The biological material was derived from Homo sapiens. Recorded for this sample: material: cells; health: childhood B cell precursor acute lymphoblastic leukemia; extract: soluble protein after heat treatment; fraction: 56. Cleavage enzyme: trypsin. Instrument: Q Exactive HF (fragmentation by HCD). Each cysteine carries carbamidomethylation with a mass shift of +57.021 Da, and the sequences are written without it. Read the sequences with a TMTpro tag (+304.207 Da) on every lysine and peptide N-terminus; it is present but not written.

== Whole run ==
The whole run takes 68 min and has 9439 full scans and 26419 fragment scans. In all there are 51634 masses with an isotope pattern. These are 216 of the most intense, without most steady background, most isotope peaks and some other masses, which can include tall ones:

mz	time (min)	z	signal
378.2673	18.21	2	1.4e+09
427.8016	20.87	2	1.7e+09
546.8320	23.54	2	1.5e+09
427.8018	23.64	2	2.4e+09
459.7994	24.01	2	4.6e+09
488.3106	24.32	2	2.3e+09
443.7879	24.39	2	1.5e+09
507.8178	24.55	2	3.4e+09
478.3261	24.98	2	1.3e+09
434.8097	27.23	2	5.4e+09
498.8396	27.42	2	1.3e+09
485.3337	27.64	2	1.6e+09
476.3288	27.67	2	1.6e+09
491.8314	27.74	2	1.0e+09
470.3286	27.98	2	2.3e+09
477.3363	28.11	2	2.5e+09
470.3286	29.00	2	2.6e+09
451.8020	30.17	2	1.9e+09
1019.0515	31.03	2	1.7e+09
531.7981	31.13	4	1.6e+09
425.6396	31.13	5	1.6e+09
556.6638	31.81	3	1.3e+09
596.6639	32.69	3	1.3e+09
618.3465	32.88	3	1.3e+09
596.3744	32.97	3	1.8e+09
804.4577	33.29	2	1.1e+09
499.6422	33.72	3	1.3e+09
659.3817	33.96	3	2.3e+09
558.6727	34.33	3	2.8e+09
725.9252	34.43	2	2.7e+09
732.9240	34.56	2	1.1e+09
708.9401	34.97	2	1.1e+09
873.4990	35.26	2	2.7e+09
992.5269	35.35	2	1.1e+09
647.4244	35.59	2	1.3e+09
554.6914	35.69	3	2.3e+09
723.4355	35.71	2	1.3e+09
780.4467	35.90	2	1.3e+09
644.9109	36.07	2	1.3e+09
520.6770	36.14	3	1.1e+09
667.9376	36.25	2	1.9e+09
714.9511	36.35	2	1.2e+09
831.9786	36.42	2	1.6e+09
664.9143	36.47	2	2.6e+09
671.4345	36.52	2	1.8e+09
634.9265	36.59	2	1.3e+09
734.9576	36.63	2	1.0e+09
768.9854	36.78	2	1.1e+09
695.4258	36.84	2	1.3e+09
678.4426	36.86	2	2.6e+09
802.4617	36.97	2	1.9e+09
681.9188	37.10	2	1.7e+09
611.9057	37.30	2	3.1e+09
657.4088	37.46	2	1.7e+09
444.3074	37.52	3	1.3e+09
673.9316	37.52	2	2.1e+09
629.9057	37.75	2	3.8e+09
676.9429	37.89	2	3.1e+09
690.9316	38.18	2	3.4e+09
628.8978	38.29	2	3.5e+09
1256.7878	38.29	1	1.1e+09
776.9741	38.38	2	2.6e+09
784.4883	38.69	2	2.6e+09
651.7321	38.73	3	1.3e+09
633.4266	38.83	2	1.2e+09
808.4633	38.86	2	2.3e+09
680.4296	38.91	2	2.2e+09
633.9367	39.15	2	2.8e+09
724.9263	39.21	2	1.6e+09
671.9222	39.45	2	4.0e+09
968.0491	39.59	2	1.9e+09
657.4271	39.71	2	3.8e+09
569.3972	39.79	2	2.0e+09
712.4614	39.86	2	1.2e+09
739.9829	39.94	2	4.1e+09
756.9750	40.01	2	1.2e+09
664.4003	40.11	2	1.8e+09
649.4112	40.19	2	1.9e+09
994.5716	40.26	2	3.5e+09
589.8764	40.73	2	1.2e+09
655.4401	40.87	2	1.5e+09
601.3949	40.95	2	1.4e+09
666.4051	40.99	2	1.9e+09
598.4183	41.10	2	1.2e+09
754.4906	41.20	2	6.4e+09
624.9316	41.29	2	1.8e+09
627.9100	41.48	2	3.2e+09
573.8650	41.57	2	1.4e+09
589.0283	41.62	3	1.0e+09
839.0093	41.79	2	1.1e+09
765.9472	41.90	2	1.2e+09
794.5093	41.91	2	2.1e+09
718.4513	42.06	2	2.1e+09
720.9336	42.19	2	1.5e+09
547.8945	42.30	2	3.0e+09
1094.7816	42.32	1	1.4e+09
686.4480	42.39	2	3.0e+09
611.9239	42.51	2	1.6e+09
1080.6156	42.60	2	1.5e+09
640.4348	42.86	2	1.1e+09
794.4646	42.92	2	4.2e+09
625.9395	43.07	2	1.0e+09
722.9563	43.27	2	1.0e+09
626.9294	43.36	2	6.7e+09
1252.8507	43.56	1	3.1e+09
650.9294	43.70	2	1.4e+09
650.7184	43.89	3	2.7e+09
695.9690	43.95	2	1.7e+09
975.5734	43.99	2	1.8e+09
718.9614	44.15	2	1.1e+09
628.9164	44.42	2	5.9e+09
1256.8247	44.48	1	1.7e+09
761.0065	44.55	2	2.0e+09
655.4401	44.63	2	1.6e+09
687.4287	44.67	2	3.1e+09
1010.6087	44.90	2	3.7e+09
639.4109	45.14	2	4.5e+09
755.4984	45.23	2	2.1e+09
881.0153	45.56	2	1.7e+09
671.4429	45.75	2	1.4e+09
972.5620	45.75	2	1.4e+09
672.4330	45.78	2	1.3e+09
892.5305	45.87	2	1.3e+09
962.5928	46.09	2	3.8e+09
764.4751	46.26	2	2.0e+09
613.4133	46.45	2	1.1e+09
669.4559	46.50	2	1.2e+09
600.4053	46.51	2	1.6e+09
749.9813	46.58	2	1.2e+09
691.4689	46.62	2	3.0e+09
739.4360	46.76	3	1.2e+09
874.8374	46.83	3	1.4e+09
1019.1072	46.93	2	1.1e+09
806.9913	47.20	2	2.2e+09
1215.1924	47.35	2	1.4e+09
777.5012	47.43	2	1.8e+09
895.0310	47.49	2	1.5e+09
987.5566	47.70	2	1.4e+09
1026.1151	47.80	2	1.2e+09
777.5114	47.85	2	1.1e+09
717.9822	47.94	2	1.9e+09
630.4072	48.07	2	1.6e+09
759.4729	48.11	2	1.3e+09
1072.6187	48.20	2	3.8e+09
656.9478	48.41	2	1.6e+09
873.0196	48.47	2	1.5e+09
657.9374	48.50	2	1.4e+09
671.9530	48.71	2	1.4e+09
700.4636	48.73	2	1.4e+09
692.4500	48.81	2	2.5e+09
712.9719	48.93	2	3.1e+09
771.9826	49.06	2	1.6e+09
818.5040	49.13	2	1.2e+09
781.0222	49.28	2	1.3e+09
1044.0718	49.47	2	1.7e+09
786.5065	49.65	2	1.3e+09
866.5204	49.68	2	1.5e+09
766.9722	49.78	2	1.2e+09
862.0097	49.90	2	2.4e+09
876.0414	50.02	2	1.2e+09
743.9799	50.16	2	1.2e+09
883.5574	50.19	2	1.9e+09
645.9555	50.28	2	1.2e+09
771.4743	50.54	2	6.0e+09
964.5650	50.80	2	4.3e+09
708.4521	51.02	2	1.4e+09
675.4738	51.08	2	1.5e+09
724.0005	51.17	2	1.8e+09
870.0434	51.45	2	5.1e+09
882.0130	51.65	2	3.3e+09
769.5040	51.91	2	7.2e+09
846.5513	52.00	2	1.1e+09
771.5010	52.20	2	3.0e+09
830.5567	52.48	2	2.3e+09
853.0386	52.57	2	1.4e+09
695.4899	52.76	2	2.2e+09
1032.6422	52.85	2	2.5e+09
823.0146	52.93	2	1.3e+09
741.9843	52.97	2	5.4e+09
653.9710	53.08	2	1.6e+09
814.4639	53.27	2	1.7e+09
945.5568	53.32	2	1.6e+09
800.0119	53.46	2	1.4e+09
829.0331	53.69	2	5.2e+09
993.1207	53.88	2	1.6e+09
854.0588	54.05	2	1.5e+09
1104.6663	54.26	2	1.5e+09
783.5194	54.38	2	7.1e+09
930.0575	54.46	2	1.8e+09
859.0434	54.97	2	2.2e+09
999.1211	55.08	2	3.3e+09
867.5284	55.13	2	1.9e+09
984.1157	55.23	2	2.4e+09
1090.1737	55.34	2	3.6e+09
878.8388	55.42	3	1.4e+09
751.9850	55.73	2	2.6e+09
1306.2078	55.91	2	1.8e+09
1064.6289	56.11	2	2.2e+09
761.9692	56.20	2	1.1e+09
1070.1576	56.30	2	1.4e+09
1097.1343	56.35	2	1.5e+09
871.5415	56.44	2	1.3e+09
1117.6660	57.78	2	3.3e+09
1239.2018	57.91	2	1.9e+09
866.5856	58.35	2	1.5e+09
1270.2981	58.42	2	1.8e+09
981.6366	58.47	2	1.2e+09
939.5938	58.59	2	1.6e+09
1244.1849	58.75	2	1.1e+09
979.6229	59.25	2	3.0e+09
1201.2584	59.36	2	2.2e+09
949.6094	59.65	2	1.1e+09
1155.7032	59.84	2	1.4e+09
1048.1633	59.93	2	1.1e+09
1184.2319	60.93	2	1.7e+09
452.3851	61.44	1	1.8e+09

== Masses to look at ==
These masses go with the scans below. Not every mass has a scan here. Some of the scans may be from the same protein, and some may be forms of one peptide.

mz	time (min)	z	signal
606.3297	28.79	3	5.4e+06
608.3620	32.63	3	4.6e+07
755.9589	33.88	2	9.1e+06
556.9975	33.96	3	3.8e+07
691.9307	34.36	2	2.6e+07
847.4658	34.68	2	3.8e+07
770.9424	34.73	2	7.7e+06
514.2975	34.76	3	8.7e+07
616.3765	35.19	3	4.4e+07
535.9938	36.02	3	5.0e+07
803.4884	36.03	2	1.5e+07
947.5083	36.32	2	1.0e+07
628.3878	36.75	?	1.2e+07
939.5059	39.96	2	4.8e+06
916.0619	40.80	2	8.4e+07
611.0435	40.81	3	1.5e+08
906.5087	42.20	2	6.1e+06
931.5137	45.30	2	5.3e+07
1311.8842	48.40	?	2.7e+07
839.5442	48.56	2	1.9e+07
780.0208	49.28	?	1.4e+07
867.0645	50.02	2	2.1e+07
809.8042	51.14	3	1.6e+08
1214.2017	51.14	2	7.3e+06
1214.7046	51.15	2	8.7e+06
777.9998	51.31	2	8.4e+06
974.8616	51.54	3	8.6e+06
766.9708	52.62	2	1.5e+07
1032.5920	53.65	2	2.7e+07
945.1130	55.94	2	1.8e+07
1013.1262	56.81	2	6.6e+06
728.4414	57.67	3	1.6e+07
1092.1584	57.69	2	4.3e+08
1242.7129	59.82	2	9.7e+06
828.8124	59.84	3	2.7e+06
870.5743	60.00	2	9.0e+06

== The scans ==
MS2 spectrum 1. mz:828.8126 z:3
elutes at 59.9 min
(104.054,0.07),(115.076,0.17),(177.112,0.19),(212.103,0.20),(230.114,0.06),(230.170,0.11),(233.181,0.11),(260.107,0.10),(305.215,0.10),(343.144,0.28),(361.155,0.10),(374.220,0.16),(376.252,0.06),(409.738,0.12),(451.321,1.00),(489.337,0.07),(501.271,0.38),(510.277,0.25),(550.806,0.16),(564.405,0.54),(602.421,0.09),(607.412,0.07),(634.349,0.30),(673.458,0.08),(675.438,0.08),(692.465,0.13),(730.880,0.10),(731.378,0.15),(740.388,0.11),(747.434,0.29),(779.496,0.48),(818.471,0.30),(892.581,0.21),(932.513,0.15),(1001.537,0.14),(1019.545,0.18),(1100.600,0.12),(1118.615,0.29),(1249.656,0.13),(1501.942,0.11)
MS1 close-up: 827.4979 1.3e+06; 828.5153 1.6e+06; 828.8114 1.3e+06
Peak identities:
451.32,y1
564.41,y2
779.50,y4
634.35,b3
818.47,b5
747.43,b4
1118.62,b8
343.14,internal-MQT-H2O
892.58,y5
212.10,internal-QT-H2O
1019.55,b7
932.51,b6
1001.54,b7-H2O
692.47,y3
1249.66,b9
1100.60,b8-H2O
361.16,internal-MQT
260.11,internal-MQ
305.22,cleaved tag
675.44,y3-NH3
104.05,Imm-M
230.11,internal-QT
Call: NSQLANSVMQTLLSQLK picked at isotope +1 (confidence 99%)

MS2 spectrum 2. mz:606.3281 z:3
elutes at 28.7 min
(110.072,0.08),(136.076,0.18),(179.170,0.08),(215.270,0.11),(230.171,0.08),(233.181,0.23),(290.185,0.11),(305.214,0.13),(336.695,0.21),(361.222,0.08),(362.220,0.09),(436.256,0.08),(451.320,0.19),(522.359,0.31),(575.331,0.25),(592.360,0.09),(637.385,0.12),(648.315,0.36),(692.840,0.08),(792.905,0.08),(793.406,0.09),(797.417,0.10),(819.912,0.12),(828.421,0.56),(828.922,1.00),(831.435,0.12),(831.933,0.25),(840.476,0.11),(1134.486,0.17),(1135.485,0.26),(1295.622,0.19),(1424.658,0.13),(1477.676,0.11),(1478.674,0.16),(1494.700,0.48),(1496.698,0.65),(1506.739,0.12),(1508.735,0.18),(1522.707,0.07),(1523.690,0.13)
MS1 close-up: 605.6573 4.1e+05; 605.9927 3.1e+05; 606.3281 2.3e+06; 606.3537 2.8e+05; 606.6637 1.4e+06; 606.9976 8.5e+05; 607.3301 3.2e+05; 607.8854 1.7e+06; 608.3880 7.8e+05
Peak identities:
648.32,b8++
522.36,y2
575.33,b2-NH3
336.70,b3-NH3++
1295.62,b8
451.32,y1
136.08,Imm-Y
305.21,cleaved tag
637.39,y3
840.48,b5-NH3
797.42,y4
592.36,b2
436.26,b1
Call: MRPPAYCDAK (confidence 99%)

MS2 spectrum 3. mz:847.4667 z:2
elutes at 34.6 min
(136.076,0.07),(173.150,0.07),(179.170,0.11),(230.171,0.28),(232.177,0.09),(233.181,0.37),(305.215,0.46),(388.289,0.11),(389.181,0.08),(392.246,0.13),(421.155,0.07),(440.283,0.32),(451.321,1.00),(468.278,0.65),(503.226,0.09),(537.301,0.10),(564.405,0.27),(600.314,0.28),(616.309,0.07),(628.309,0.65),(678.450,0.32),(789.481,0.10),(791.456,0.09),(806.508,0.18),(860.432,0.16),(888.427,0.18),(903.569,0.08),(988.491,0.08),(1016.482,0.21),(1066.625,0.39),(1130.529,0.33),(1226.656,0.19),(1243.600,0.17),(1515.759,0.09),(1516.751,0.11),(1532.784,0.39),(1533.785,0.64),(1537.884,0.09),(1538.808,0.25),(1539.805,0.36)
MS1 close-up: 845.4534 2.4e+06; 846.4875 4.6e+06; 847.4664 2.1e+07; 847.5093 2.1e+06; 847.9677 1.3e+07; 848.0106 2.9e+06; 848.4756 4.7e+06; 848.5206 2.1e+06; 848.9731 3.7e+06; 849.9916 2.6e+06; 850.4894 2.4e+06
Peak identities:
451.32,y1
628.31,b2
468.28,b1
305.22,cleaved tag
1066.63,y6
1130.53,b6
440.28,a1
678.45,y3
600.31,a2
564.41,y2
1016.48,b5
1226.66,y7
888.43,b4
806.51,y4
860.43,a4
789.48,y4-NH3
503.23,internal-PYQN
389.18,internal-PYQ
988.49,a5
616.31,internal-PYQNI
421.16,internal-CPY
136.08,Imm-Y
Call: YCPYQNIK (confidence 99%)

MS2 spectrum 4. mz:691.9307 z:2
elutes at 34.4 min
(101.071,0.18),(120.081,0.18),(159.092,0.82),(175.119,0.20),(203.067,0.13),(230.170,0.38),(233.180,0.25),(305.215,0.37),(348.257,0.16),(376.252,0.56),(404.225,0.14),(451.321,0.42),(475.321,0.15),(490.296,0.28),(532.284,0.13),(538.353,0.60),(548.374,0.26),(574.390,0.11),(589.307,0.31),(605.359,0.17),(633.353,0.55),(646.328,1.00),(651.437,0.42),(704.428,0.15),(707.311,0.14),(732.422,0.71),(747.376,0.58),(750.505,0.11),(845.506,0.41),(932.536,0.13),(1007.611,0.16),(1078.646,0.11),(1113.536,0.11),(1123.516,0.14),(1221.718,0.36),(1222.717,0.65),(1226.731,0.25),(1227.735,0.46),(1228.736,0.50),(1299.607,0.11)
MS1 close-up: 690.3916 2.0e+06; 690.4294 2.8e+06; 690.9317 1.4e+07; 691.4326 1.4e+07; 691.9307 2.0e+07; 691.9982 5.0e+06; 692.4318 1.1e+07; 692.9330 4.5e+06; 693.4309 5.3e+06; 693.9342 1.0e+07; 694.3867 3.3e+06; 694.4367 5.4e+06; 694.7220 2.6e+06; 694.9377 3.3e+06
Peak identities:
732.42,b4
538.35,y2
376.25,b1
633.35,b3
451.32,y1
651.44,y3
845.51,b5
305.22,cleaved tag
490.30,b2
605.36,a3
1007.61,y6
348.26,a1
704.43,a4
932.54,b6
750.51,y4
Call: ANE[Methyl]VISK (confidence 90%)

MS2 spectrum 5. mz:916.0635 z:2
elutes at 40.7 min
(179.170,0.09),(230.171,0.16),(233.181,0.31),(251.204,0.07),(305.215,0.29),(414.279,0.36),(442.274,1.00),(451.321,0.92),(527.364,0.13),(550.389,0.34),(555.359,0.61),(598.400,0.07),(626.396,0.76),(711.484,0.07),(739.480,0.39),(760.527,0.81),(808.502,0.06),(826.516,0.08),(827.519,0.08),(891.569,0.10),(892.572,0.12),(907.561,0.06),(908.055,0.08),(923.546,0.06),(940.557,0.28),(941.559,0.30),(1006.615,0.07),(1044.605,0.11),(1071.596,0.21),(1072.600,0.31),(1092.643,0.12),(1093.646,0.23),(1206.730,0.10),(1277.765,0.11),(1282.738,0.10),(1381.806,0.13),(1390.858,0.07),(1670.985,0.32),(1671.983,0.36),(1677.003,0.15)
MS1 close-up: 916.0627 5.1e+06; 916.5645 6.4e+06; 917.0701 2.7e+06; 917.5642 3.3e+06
Peak identities:
442.27,b1
451.32,y1
760.53,y4
626.40,b3
555.36,b2
739.48,b4
414.28,a1
550.39,y2
941.56,b6 13C
305.22,cleaved tag
940.56,b6
1071.60,b7
527.36,a2
1092.64,y7
891.57,y5
827.52,b5 13C
826.52,b5
598.40,a3
711.48,a4
808.50,b5-H2O
Call: HLAISNMPLVK (confidence 99%)

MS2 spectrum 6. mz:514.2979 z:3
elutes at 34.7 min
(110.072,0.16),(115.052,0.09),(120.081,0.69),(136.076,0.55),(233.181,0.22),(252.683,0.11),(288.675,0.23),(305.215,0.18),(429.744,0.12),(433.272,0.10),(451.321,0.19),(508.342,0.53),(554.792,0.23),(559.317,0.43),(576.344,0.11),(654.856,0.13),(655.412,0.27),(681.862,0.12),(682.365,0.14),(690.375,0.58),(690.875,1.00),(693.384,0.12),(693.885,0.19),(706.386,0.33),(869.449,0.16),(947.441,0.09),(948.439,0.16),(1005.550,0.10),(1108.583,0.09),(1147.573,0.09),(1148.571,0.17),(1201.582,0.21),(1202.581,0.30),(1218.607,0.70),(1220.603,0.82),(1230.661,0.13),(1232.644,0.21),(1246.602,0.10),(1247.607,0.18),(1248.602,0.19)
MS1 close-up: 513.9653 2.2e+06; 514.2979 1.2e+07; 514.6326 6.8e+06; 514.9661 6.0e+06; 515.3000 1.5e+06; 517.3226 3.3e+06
Peak identities:
120.08,Imm-F
136.08,Imm-Y
508.34,y2
655.41,y3
451.32,y1
305.22,cleaved tag
Call: VGDYFFGK (confidence 85%)

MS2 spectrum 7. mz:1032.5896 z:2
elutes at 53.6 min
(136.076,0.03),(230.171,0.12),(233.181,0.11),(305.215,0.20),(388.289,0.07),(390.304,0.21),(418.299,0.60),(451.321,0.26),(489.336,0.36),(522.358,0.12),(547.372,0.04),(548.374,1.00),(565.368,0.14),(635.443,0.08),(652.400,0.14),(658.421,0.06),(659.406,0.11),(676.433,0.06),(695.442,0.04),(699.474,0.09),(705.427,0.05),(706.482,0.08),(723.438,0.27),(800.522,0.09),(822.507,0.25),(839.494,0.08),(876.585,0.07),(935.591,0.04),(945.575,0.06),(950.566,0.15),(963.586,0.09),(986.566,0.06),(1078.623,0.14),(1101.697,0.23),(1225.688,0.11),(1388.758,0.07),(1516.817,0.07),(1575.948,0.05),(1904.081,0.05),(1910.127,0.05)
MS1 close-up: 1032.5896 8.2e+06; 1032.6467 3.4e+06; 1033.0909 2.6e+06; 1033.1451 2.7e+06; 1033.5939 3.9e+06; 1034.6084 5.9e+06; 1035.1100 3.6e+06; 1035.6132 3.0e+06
Peak identities:
548.37,y2
418.30,b1
723.44,b4
451.32,y1
822.51,b5
390.30,a1
305.22,cleaved tag
950.57,b6
565.37,b2
1078.62,b7
652.40,b3
659.41,y3-NH3
1225.69,b8
839.49,y4
1388.76,b9
1516.82,b10
986.57,y5
658.42,y3-H2O
676.43,y3
705.43,b4-H2O
695.44,a4
136.08,Imm-Y
Call: IFSAVQQFYQPK (confidence 99%)

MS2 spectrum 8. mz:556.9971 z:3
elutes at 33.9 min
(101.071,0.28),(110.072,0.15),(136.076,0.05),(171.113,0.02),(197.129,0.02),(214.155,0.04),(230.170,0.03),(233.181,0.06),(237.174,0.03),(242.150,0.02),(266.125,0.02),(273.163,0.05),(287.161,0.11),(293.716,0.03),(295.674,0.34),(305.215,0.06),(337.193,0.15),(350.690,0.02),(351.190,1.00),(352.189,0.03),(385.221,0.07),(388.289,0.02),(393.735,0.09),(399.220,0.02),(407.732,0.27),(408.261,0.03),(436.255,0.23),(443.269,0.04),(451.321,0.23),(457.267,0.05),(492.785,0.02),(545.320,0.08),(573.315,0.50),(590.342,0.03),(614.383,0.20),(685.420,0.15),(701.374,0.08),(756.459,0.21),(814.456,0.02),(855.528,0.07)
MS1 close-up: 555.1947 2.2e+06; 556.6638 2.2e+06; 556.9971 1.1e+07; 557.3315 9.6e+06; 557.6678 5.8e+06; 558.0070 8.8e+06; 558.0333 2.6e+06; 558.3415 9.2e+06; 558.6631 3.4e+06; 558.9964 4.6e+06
Peak identities:
351.19,b3++
573.32,b2
101.07,Imm-Q
407.73,b4++
451.32,y1
436.26,b1
756.46,y4
614.38,y2
685.42,y3
110.07,Imm-H
287.16,b2++
701.37,b3
545.32,a2
855.53,y5
305.22,cleaved tag
457.27,b5++
136.08,Imm-Y
214.16,internal-QL-CO
408.26,a1
266.13,internal-HQ
492.79,b6++
242.15,internal-QL
399.22,b4-NH3++
814.46,b4
171.11,internal-VA
Call: MHQLVAAYK (confidence 99%)

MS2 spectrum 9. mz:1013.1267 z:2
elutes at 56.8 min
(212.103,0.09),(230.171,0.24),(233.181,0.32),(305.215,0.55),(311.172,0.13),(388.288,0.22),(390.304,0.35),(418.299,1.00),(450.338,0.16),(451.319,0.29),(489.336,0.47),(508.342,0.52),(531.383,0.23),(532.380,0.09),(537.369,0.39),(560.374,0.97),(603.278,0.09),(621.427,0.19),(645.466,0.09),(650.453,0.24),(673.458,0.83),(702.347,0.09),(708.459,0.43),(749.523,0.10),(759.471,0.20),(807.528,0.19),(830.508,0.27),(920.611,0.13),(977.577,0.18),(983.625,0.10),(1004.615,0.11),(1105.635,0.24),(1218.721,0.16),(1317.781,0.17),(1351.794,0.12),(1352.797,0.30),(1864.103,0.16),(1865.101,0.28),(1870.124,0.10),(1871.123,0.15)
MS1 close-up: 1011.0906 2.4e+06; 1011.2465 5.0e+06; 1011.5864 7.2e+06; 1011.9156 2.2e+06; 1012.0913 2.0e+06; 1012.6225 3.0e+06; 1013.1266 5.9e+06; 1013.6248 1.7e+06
Peak identities:
418.30,b1
305.22,cleaved tag
508.34,y2
708.46,y4
390.30,a1
451.32,y1
830.51,b5
1105.64,b7
531.38,b2
759.47,b4
807.53,y5
621.43,y3
977.58,b6
1317.78,b9
1218.72,b8
920.61,y6
1004.62,precursor-NH3++
Call: LINNAFQLVSIGK (confidence 99%)

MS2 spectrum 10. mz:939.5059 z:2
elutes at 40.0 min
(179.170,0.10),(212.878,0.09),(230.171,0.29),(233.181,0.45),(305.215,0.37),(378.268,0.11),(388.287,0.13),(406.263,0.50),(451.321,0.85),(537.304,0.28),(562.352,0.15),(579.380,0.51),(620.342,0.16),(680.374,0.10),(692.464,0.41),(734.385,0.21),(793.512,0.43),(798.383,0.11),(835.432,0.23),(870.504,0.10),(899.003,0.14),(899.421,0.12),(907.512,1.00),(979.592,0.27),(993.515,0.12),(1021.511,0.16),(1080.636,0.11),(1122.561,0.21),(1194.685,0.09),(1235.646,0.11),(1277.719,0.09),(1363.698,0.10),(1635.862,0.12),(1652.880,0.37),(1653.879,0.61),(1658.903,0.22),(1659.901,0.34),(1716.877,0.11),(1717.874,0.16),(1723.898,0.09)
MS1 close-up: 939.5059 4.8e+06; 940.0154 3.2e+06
Peak identities:
907.51,precursor-CH4SO++
451.32,y1
579.38,y2
406.26,b1
793.51,y4
692.46,y3
305.22,cleaved tag
537.30,b2
979.59,y5
835.43,b5-CH4SO
734.39,b4-CH4SO
1122.56,b7-CH4SO
1021.51,b6-CH4SO
620.34,b3-CH4SO
562.35,y2-NH3
1235.65,b8-CH4SO
378.27,a1
798.38,b4
1080.64,y6
1363.70,b9-CH4SO
1194.69,y7
1277.72,y8-CH4SO
Call: TMM[Oxidation]NTWTLQK (confidence 90%)

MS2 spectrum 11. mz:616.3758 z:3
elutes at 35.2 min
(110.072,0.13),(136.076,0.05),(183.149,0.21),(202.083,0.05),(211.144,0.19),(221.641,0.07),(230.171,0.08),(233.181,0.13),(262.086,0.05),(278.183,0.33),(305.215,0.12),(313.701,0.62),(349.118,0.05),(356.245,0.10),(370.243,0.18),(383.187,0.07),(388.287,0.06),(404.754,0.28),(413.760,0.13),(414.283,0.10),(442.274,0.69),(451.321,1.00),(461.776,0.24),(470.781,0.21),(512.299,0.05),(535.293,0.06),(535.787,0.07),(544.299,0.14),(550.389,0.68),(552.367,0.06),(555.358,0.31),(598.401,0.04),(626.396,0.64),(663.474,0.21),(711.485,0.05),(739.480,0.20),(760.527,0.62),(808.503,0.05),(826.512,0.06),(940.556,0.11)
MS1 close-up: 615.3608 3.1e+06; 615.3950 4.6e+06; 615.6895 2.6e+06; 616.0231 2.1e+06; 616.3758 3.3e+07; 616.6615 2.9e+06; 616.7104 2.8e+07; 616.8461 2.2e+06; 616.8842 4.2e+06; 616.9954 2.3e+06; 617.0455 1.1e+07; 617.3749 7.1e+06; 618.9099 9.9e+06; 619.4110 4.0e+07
Compared with scan 5, the neutral mass is about 15.99 Da heavier. Recurring here: that scan's b2, b3, b4, b5, b6, y1, y2 and y4.
Peak identities:
451.32,y1
442.27,b1
550.39,y2
626.40,b3
760.53,y4
313.70,b3++
278.18,b2++
555.36,b2
404.75,b5-H2O++
461.78,b6-H2O++
183.15,internal-PL-CO
470.78,b6++
663.47,y3
739.48,b4
211.14,internal-PL
370.24,b4++
544.30,b7++
110.07,Imm-H
413.76,b5++
305.22,cleaved tag
940.56,b6
414.28,a1
535.79,b7-NH3++
221.64,b1++
535.29,b7-H2O++
826.51,b5
202.08,internal-SN
808.50,b5-H2O
349.12,internal-SNM[Oxidation]
262.09,internal-NM[Oxidation]
711.49,a4
598.40,a3
Call: HLAISNM[Oxidation]PLVK (confidence 99%)

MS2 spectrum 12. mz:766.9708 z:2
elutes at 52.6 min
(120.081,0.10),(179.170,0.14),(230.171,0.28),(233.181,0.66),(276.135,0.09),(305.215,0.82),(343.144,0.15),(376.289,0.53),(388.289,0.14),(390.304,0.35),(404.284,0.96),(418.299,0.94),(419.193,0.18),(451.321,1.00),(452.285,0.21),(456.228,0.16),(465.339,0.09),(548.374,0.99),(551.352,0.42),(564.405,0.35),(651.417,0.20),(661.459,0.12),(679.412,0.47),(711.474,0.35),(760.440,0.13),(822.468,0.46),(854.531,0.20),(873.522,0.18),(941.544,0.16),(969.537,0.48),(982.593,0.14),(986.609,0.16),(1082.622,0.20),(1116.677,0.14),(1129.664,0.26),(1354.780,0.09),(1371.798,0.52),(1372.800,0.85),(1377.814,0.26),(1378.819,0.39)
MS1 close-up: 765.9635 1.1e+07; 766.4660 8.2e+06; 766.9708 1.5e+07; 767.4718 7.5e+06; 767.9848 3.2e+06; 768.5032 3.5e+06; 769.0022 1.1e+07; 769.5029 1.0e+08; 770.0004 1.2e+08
Peak identities:
451.32,y1
404.28,b1
305.22,cleaved tag
376.29,a1
969.54,b5
679.41,b3
822.47,b4
551.35,b2
564.41,y2
711.47,y3
1129.66,y6
651.42,a3
854.53,y4
1082.62,b6
419.19,internal-FQE[Methyl]
941.54,a5
982.59,y5
120.08,Imm-F
276.14,internal-FQ
Call: VFQE[Methyl]FIK (confidence 90%)

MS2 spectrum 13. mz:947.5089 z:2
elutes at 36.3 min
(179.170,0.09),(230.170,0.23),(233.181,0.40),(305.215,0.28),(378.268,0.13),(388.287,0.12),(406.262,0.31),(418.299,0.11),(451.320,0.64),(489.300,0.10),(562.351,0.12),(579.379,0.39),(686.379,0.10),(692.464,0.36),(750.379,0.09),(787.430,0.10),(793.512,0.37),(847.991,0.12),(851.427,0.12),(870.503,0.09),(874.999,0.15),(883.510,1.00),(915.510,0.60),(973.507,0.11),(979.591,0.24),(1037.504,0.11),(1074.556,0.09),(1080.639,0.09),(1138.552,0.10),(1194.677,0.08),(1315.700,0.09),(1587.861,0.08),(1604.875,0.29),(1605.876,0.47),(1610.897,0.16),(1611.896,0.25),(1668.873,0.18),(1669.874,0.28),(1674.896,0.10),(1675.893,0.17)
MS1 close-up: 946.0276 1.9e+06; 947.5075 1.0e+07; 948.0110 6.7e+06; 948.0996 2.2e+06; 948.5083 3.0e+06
Relative to scan 10, this peptide measures about 16.01 Da heavier. Shared peaks include that scan's b1, y1, y2, y3, y4, y5, y6 and y7.
Peak identities:
451.32,y1
915.51,precursor-CH4SO++
579.38,y2
793.51,y4
692.46,y3
406.26,b1
305.22,cleaved tag
979.59,y5
378.27,a1
851.43,b5-CH4SO
562.35,y2-NH3
1037.50,b6-CH4SO
1138.55,b7-CH4SO
489.30,b2-CH4SO
1080.64,y6
750.38,b4-CH4SO
1194.68,y7
Call: TM[Oxidation]M[Oxidation]NTWTLQK (confidence 99%)

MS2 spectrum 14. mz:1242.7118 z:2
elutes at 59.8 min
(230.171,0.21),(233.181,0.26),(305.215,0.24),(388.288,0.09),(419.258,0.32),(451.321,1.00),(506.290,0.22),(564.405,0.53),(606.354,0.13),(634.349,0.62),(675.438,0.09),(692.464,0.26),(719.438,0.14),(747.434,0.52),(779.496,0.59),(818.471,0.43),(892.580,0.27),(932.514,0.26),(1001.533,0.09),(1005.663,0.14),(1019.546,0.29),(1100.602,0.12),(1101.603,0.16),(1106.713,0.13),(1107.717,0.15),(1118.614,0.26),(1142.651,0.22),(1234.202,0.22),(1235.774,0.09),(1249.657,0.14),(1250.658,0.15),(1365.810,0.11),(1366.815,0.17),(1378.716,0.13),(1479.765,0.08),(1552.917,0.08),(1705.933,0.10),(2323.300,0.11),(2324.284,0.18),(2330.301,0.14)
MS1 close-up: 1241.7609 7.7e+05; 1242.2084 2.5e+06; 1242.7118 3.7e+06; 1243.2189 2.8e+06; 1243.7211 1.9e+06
Peak identities:
451.32,y1
634.35,b3
779.50,y4
564.41,y2
747.43,b4
818.47,b5
419.26,b1
1019.55,b7
892.58,y5
932.51,b6
692.46,y3
1118.61,b8
305.22,cleaved tag
506.29,b2
1234.20,precursor-NH3++
1101.60,b8-H2O 13C
1250.66,b9 13C
1107.72,y7 13C
1249.66,b9
1005.66,y6
719.44,a4
1106.71,y7
606.35,a3
1100.60,b8-H2O
675.44,y3-NH3
1001.53,b7-H2O
Call: NSQLANSVMQ[Deamidated]TLLSQLK (confidence 90%); alternatively NSQLANSVMQTLLSQLK picked at isotope +1 (confidence 10%)
The extra dalton could be deamidation or an isotope peak.

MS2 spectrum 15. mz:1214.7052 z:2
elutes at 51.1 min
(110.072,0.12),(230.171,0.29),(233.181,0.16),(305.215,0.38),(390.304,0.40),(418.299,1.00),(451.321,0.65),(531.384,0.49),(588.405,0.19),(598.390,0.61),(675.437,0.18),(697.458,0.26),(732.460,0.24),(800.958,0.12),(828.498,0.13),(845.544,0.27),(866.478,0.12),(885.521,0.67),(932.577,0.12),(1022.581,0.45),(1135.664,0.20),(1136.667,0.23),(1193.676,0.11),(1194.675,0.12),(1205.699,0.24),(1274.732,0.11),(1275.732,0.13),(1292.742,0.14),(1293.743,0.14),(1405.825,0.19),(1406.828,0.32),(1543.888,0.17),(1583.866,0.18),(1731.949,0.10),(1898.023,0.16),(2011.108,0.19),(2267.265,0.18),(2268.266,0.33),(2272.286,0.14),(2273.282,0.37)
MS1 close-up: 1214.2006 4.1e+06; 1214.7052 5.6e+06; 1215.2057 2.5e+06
Peak identities:
418.30,b1
885.52,y5
451.32,y1
598.39,y2
531.38,b2
1022.58,y6
390.30,a1
305.22,cleaved tag
1406.83,b12 13C
845.54,b6
697.46,y3
732.46,b5
1205.70,precursor-NH3++
1136.67,y7 13C
1135.66,y7
1405.83,b12
588.41,b3
675.44,b4
1293.74,b11 13C
1292.74,b11
828.50,y4
1275.73,b11-H2O 13C
932.58,b7
110.07,Imm-H
1194.68,b10 13C
1193.68,b10
1274.73,b11-H2O
Call: ILGSGISSSSVLHGMVFK picked at isotope +1 (confidence 99%)

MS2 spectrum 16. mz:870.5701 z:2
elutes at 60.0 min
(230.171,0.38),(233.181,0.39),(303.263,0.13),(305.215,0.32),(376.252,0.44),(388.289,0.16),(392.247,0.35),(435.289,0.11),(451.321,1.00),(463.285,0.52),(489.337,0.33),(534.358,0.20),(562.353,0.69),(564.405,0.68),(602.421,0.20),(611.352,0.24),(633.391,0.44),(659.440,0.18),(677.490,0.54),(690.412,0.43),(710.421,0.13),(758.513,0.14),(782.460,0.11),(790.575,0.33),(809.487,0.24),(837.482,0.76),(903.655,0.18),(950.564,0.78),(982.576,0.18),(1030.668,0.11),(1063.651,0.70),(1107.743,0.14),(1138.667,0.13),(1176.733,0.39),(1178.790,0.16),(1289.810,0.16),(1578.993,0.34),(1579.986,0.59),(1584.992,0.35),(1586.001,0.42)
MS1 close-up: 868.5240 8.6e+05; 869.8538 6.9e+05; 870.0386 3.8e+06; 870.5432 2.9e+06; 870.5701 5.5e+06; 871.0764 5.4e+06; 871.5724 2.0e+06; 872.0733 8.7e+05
Peak identities:
451.32,y1
950.56,b7
837.48,b6
1063.65,b8
562.35,b3
564.41,y2
677.49,y3
463.29,b2
633.39,b4
690.41,b5
1176.73,b9
392.25,b1
790.58,y4
305.22,cleaved tag
809.49,a6
534.36,a3
903.66,y5
1289.81,b10
1178.79,y8
1107.74,y7
435.29,a2
Call: SAVAGFLLLLK (confidence 99%)

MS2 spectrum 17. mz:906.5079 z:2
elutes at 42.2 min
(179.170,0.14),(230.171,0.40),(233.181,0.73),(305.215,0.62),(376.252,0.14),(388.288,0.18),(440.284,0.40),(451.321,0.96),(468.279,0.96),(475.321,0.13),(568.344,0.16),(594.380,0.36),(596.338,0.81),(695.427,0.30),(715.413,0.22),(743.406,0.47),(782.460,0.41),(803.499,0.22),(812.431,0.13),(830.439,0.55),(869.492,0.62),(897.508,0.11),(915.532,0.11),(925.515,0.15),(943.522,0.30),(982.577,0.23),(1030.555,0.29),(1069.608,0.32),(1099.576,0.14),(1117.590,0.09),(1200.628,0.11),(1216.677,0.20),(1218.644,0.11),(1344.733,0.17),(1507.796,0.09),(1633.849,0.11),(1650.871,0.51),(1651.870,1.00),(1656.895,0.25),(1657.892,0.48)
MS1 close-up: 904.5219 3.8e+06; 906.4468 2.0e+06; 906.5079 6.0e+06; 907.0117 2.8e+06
Peak identities:
451.32,y1
468.28,b1
596.34,b2
305.22,cleaved tag
869.49,y5
830.44,b4
743.41,b3
782.46,y4
440.28,a1
594.38,y2
1069.61,y7
943.52,b5
695.43,y3
1030.56,b6
982.58,y6
715.41,a3
1216.68,y8
1344.73,y9
568.34,a2
925.52,b5-H2O
1099.58,b7-H2O
812.43,b4-H2O
915.53,a5
897.51,precursor-H2O++
1200.63,b8-H2O
1218.64,b8
1117.59,b7
Call: YQFSLSSTE[Methyl]K (confidence 90%)

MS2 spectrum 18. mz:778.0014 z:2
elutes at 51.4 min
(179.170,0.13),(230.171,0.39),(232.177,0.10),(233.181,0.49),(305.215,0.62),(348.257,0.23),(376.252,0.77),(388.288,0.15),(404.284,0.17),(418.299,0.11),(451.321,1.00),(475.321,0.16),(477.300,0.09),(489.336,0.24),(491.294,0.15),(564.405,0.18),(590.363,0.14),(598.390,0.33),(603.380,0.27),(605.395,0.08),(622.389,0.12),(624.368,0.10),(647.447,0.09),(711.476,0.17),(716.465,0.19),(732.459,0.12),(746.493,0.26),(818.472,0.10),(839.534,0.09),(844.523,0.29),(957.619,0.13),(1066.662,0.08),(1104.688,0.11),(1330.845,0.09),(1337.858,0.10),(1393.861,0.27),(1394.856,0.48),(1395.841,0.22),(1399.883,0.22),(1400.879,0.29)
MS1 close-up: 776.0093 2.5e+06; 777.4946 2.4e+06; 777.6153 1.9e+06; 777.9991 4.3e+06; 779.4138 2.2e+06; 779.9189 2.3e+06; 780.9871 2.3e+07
Peak identities:
451.32,y1
376.25,b1
305.22,cleaved tag
598.39,y2
844.52,b5
603.38,b3
489.34,b2
348.26,a1
716.47,b4
711.48,y3
839.53,y4
1066.66,y6
Call: AINLQLFK (confidence 99%)

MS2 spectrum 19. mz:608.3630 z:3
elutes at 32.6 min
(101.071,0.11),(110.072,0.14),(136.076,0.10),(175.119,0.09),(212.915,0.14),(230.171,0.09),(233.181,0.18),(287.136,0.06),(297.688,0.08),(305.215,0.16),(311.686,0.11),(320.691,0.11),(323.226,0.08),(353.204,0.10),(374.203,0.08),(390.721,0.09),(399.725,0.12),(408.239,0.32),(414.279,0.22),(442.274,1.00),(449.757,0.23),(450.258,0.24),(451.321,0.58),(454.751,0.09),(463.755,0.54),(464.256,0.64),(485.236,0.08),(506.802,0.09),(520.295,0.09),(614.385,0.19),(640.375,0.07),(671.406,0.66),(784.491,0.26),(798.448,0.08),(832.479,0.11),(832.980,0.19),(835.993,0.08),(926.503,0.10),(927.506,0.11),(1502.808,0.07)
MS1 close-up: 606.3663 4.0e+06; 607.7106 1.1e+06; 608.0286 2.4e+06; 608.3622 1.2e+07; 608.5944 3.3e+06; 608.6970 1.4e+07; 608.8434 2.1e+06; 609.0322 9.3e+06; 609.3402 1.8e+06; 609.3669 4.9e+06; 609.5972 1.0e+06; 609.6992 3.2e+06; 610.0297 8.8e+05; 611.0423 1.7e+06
Peak identities:
442.27,b1
671.41,y3
451.32,y1
463.76,b6++
784.49,y4
414.28,a1
614.39,y2
305.22,cleaved tag
110.07,Imm-H
399.73,b5++
101.07,Imm-Q
311.69,b3-H2O++
927.51,b6 13C
320.69,b3++
136.08,Imm-Y
926.50,b6
390.72,b5-H2O++
520.30,b7++
454.75,b6-H2O++
485.24,internal-PTTGQ
798.45,b5
640.38,b3
287.14,internal-TGQ
Call: HPTTGQILGYK (confidence 99%)

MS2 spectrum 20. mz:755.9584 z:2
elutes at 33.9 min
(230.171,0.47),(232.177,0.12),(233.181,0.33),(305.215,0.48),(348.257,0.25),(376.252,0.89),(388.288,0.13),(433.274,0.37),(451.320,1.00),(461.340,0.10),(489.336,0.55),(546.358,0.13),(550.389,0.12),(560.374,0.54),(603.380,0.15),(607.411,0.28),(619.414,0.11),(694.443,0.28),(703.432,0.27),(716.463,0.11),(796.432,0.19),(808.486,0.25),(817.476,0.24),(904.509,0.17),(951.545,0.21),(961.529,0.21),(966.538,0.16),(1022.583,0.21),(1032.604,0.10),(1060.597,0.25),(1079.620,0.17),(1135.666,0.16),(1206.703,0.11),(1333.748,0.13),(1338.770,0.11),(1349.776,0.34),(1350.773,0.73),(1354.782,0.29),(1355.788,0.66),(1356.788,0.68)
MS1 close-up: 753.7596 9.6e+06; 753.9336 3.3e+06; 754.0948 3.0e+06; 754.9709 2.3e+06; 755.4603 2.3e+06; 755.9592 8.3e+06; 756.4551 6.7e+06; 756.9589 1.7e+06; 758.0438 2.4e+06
Peak identities:
451.32,y1
376.25,b1
489.34,b2
560.37,b3
305.22,cleaved tag
607.41,y3
694.44,y4
703.43,b4
348.26,a1
1060.60,b8
808.49,y5
817.48,b5
961.53,b7
951.55,y6
1022.58,y7
904.51,b6
1135.67,y8
550.39,y2
461.34,a2
1032.60,a8
Call: ALAE[Methyl]NSGVK (confidence 90%)

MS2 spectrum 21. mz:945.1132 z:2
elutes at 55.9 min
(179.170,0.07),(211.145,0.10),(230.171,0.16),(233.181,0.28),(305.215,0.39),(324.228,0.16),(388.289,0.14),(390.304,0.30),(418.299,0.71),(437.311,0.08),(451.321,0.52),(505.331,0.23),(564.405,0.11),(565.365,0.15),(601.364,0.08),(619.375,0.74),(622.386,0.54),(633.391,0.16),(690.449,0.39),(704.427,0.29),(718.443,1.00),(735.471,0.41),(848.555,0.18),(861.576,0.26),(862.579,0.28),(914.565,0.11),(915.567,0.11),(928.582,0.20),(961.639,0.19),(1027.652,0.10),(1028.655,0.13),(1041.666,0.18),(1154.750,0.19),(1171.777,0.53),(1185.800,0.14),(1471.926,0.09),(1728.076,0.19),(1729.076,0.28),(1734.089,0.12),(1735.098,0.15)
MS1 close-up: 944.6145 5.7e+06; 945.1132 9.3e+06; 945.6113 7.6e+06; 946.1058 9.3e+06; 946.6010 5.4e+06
Peak identities:
718.44,b4
619.38,b3
418.30,b1
622.39,y3
1171.78,y8
451.32,y1
735.47,y4
690.45,a4
305.22,cleaved tag
390.30,a1
505.33,b2
928.58,b6
1154.75,b8
961.64,y6
1041.67,b7
848.56,y5
324.23,internal-PIL
565.37,y2
211.15,internal-PI
1471.93,y11
601.36,b3-H2O
437.31,internal-PILI
Call: ISNVPILILGNK (confidence 99%)

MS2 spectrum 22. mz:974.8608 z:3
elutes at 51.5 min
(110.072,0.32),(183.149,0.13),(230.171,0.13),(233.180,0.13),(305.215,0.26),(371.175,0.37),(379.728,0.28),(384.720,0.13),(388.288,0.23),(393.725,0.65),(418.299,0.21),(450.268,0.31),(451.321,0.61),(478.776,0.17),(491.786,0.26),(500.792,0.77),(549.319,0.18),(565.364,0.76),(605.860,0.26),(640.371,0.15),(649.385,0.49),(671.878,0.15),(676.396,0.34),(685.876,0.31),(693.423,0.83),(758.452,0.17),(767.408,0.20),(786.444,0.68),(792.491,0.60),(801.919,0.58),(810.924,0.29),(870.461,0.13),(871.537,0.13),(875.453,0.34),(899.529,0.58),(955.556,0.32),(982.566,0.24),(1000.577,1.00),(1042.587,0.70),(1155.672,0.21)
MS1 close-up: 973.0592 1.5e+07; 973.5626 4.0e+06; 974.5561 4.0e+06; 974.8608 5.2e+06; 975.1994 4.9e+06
Peak identities:
1000.58,b7
693.42,y3
500.79,b7++
565.36,y2
1042.59,y6
786.44,b5
393.73,b5++
451.32,y1
792.49,y4
801.92,b12-H2O++
899.53,b6
649.39,b4
371.18,internal-PLC
676.40,y3-NH3
875.45,b13-H2O++
110.07,Imm-H
955.56,y5
450.27,b6++
685.88,b10++
810.92,b12++
491.79,b7-H2O++
305.22,cleaved tag
605.86,b9++
982.57,b7-H2O
418.30,b1
1155.67,y7
767.41,b11++
549.32,b8++
758.45,a5
384.72,b5-H2O++
871.54,a6
Call: LSGSHLTPLCYSFISYVQNK (confidence 99%)

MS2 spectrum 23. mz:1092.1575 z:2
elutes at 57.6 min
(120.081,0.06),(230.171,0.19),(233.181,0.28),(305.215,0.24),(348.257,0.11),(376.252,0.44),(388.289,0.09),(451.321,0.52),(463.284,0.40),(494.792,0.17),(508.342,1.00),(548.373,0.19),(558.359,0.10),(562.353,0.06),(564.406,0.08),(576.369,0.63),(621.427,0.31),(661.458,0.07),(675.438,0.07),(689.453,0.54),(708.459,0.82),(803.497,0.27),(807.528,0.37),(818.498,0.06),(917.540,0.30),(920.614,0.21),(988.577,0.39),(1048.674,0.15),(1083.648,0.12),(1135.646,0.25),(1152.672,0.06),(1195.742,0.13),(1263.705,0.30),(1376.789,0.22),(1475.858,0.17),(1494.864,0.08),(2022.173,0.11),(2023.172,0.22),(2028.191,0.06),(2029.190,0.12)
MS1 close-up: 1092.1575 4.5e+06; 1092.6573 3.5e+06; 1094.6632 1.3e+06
Against scan 9, the neutral mass is about 158.06 Da heavier. Recurring here: scan 9's y1, y2, y3, y4, y5 and y6. Moved by the same mass: that scan's b1 to 576.37 (b3 here), b2 to 689.45 (b4 here), b4 to 917.54 (b6 here), b5 to 988.58 (b7 here), b6 to 1135.65 (b8 here).
Peak identities:
508.34,y2
708.46,y4
576.37,b3
689.45,b4
451.32,y1
376.25,b1
463.28,b2
988.58,b7
807.53,y5
621.43,y3
1263.71,b9
917.54,b6
803.50,b5
1135.65,b8
305.22,cleaved tag
1376.79,b10
920.61,y6
548.37,a3
1475.86,b11
1048.67,y7
1195.74,y8
1083.65,precursor-NH3++
348.26,a1
558.36,b3-H2O
1494.86,y11
661.46,a4
120.08,Imm-F
Call: ASLINNAFQLVSIGK (confidence 99%)

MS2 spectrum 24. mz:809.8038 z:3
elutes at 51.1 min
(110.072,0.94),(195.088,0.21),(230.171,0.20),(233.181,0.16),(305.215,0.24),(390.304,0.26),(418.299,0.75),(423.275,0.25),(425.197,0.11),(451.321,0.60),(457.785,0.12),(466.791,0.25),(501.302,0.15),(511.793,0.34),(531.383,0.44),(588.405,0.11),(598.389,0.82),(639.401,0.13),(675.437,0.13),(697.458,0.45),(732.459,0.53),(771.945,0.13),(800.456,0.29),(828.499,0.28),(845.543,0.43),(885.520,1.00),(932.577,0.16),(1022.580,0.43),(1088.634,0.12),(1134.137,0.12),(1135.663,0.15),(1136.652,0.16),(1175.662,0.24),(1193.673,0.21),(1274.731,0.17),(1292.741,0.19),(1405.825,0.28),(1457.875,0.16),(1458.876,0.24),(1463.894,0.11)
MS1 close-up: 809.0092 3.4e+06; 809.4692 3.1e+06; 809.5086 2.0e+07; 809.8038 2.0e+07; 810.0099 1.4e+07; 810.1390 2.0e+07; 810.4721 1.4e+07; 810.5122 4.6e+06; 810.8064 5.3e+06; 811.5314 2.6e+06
Peak identities:
885.52,y5
110.07,Imm-H
598.39,y2
418.30,b1
451.32,y1
732.46,b5
697.46,y3
531.38,b2
1022.58,y6
845.54,b6
511.79,y6++
800.46,b14++
828.50,y4
1405.83,b12
390.30,a1
305.22,cleaved tag
1175.66,b10-H2O
1193.67,b10
195.09,internal-HG
1292.74,b11
1274.73,b11-H2O
932.58,b7
1135.66,y7
675.44,b4
771.95,b13++
1088.63,b9-H2O
588.41,b3
425.20,internal-HGMV
Call: ILGSGISSSSVLHGMVFK (confidence 99%)

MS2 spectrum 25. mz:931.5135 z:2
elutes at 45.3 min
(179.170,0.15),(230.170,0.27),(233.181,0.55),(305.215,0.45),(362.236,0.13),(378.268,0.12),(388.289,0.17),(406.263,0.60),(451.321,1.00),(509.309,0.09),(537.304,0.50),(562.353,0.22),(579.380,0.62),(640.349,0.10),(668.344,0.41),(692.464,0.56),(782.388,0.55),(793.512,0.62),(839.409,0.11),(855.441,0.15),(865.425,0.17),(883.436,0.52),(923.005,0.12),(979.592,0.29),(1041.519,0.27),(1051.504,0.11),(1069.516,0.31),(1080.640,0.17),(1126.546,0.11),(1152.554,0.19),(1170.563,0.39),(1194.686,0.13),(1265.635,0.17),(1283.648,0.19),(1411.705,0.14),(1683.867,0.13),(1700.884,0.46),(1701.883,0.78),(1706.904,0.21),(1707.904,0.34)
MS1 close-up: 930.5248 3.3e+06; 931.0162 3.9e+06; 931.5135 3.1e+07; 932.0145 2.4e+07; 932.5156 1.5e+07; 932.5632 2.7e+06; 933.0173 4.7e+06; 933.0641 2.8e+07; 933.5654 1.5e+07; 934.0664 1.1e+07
Against scan 10, the neutral mass is about 15.98 Da lighter. Recurring here: that scan's b2, y1, y2, y3, y4, y5, y6 and y7. Shifted by that mass: that scan's b4 to 782.39.
Peak identities:
451.32,y1
793.51,y4
579.38,y2
406.26,b1
692.46,y3
782.39,b4
883.44,b5
537.30,b2
305.22,cleaved tag
668.34,b3
1170.56,b7
1069.52,b6
979.59,y5
1041.52,a6
562.35,y2-NH3
1152.55,b7-H2O
1283.65,b8
1265.64,b8-H2O
1080.64,y6
865.43,b5-H2O
855.44,a5
1411.71,b9
1194.69,y7
923.01,precursor-NH3++
378.27,a1
1051.50,b6-H2O
640.35,a3
509.31,a2
Call: TMMNTWTLQK (confidence 99%)

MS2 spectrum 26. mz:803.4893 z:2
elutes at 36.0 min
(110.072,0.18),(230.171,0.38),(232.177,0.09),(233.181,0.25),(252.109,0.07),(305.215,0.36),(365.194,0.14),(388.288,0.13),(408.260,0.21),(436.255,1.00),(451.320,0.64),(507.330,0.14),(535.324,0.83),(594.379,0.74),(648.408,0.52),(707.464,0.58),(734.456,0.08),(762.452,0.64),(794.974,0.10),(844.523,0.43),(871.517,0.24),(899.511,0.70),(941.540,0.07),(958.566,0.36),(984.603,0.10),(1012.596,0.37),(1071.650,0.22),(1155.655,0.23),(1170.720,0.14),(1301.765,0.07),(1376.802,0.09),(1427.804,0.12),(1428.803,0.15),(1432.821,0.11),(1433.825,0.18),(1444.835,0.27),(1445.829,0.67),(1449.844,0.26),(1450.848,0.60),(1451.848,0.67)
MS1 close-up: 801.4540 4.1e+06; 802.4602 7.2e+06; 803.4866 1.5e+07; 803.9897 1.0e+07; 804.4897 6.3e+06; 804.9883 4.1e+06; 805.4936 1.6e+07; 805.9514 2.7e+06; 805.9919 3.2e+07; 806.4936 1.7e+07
Peak identities:
436.26,b1
535.32,b2
594.38,y2
899.51,b5
762.45,b4
451.32,y1
707.46,y3
648.41,b3
844.52,y4
1012.60,b6
305.22,cleaved tag
958.57,y5
871.52,a5
1155.66,b7
1071.65,y6
408.26,a1
110.07,Imm-H
507.33,a2
365.19,internal-INH
1170.72,y7
984.60,a6
794.97,precursor-NH3++
734.46,a4
941.54,y5-NH3
252.11,internal-NH
Call: MVINHLE[Methyl]K (confidence 90%)

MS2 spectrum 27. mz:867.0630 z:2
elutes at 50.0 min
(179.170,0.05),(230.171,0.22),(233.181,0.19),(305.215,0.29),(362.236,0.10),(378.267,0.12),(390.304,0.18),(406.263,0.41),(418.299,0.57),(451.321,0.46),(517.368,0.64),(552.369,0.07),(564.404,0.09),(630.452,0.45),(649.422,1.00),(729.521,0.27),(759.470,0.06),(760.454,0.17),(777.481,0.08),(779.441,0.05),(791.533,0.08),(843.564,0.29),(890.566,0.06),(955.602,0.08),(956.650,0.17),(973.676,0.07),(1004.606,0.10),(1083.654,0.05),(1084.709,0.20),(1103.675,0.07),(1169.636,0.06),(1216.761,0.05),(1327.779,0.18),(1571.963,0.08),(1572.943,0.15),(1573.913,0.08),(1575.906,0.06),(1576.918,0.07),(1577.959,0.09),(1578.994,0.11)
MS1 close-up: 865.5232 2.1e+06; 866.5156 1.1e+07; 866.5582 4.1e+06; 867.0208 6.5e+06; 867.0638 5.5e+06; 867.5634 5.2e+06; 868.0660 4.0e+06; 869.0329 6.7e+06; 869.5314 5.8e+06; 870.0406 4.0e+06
Peak identities:
649.42,y3
517.37,b2
418.30,b1
451.32,y1
630.45,b3
843.56,b5
305.22,cleaved tag
729.52,b4
1084.71,b7
390.30,a1
956.65,b6
760.45,y4-NH3
1004.61,y6
777.48,y4
552.37,y2
1103.68,y7
890.57,y5
759.47,y4-H2O
1216.76,y8
Call: LVIVNLQPTK (confidence 99%)

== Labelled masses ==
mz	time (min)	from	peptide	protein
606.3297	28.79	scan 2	MRPPAYCDAK	ANXA6
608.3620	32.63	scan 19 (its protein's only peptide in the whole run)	HPTTGQILGYK	SKIC2 (rests on one peptide)
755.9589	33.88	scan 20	ALAE[Methyl]NSGVK	CCT8
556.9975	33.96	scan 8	MHQLVAAYK	ANXA6
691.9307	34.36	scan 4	ANE[Methyl]VISK	CCT8
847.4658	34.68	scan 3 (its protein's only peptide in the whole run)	YCPYQNIK	PREPL (rests on one peptide)
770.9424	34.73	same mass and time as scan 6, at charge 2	VGDYFFGK	ERAP1
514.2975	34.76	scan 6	VGDYFFGK	ERAP1
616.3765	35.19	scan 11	HLAISNM[Oxidation]PLVK	ERAP1
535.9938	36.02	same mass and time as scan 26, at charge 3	MVINHLE[Methyl]K	CCT8
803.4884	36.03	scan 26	MVINHLE[Methyl]K	CCT8
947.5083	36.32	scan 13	TM[Oxidation]M[Oxidation]NTWTLQK	ERAP1
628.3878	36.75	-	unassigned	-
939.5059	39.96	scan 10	TMM[Oxidation]NTWTLQK	ERAP1
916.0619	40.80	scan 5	HLAISNMPLVK	ERAP1
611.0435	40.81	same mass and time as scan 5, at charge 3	HLAISNMPLVK	ERAP1
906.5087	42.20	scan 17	YQFSLSSTE[Methyl]K	ERAP1
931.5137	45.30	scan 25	TMMNTWTLQK	ERAP1
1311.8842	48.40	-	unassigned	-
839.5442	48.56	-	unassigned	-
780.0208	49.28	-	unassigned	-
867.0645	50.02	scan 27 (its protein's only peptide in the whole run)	LVIVNLQPTK	SIRT6 (rests on one peptide)
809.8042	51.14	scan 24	ILGSGISSSSVLHGMVFK	CCT8
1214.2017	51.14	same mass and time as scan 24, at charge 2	ILGSGISSSSVLHGMVFK	CCT8
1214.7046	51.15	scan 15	ILGSGISSSSVLHGMVFK picked at isotope +1	CCT8
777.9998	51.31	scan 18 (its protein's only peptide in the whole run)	AINLQLFK	DENND1B (rests on one peptide)
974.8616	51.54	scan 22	LSGSHLTPLCYSFISYVQNK	FANCI
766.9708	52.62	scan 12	VFQE[Methyl]FIK	ANXA6
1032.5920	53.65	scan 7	IFSAVQQFYQPK	FANCI
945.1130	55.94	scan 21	ISNVPILILGNK	SAR1A
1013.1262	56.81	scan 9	LINNAFQLVSIGK	ERAP1
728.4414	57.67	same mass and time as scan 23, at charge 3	ASLINNAFQLVSIGK	ERAP1
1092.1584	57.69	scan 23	ASLINNAFQLVSIGK	ERAP1
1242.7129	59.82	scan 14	NSQLANSVMQ[Deamidated]TLLSQLK	FANCI
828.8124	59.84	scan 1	NSQLANSVMQTLLSQLK picked at isotope +1	FANCI
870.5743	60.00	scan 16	SAVAGFLLLLK	FANCI

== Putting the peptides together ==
- Scans 1, 7, 14, 16 and 22: 4 peptides of Fanconi anemia group I protein (FANCI, Q9NVI1). These scans cover residues 535-545, 616-632, 915-926 and 1200-1219 of its 1328 residues.
- Scans 2, 8 and 12: 3 peptides of Annexin A6 (ANXA6, P08133). These scans cover residues 90-99, 127-135 and 562-568 of its 673 residues.
- Scans 4, 15, 20, 24 and 26: 4 peptides of T-complex protein 1 subunit theta (CCT8, P50990). These scans cover residues 55-62, 207-224 and 451-466 of its 548 residues.
- Scans 5, 6, 9, 10, 11, 13, 17, 23 and 25: 6 peptides of Endoplasmic reticulum aminopeptidase 1 (ERAP1, Q9NZ08). These scans cover residues 213-223, 396-403, 519-528, 637-651 and 789-798 of its 941 residues.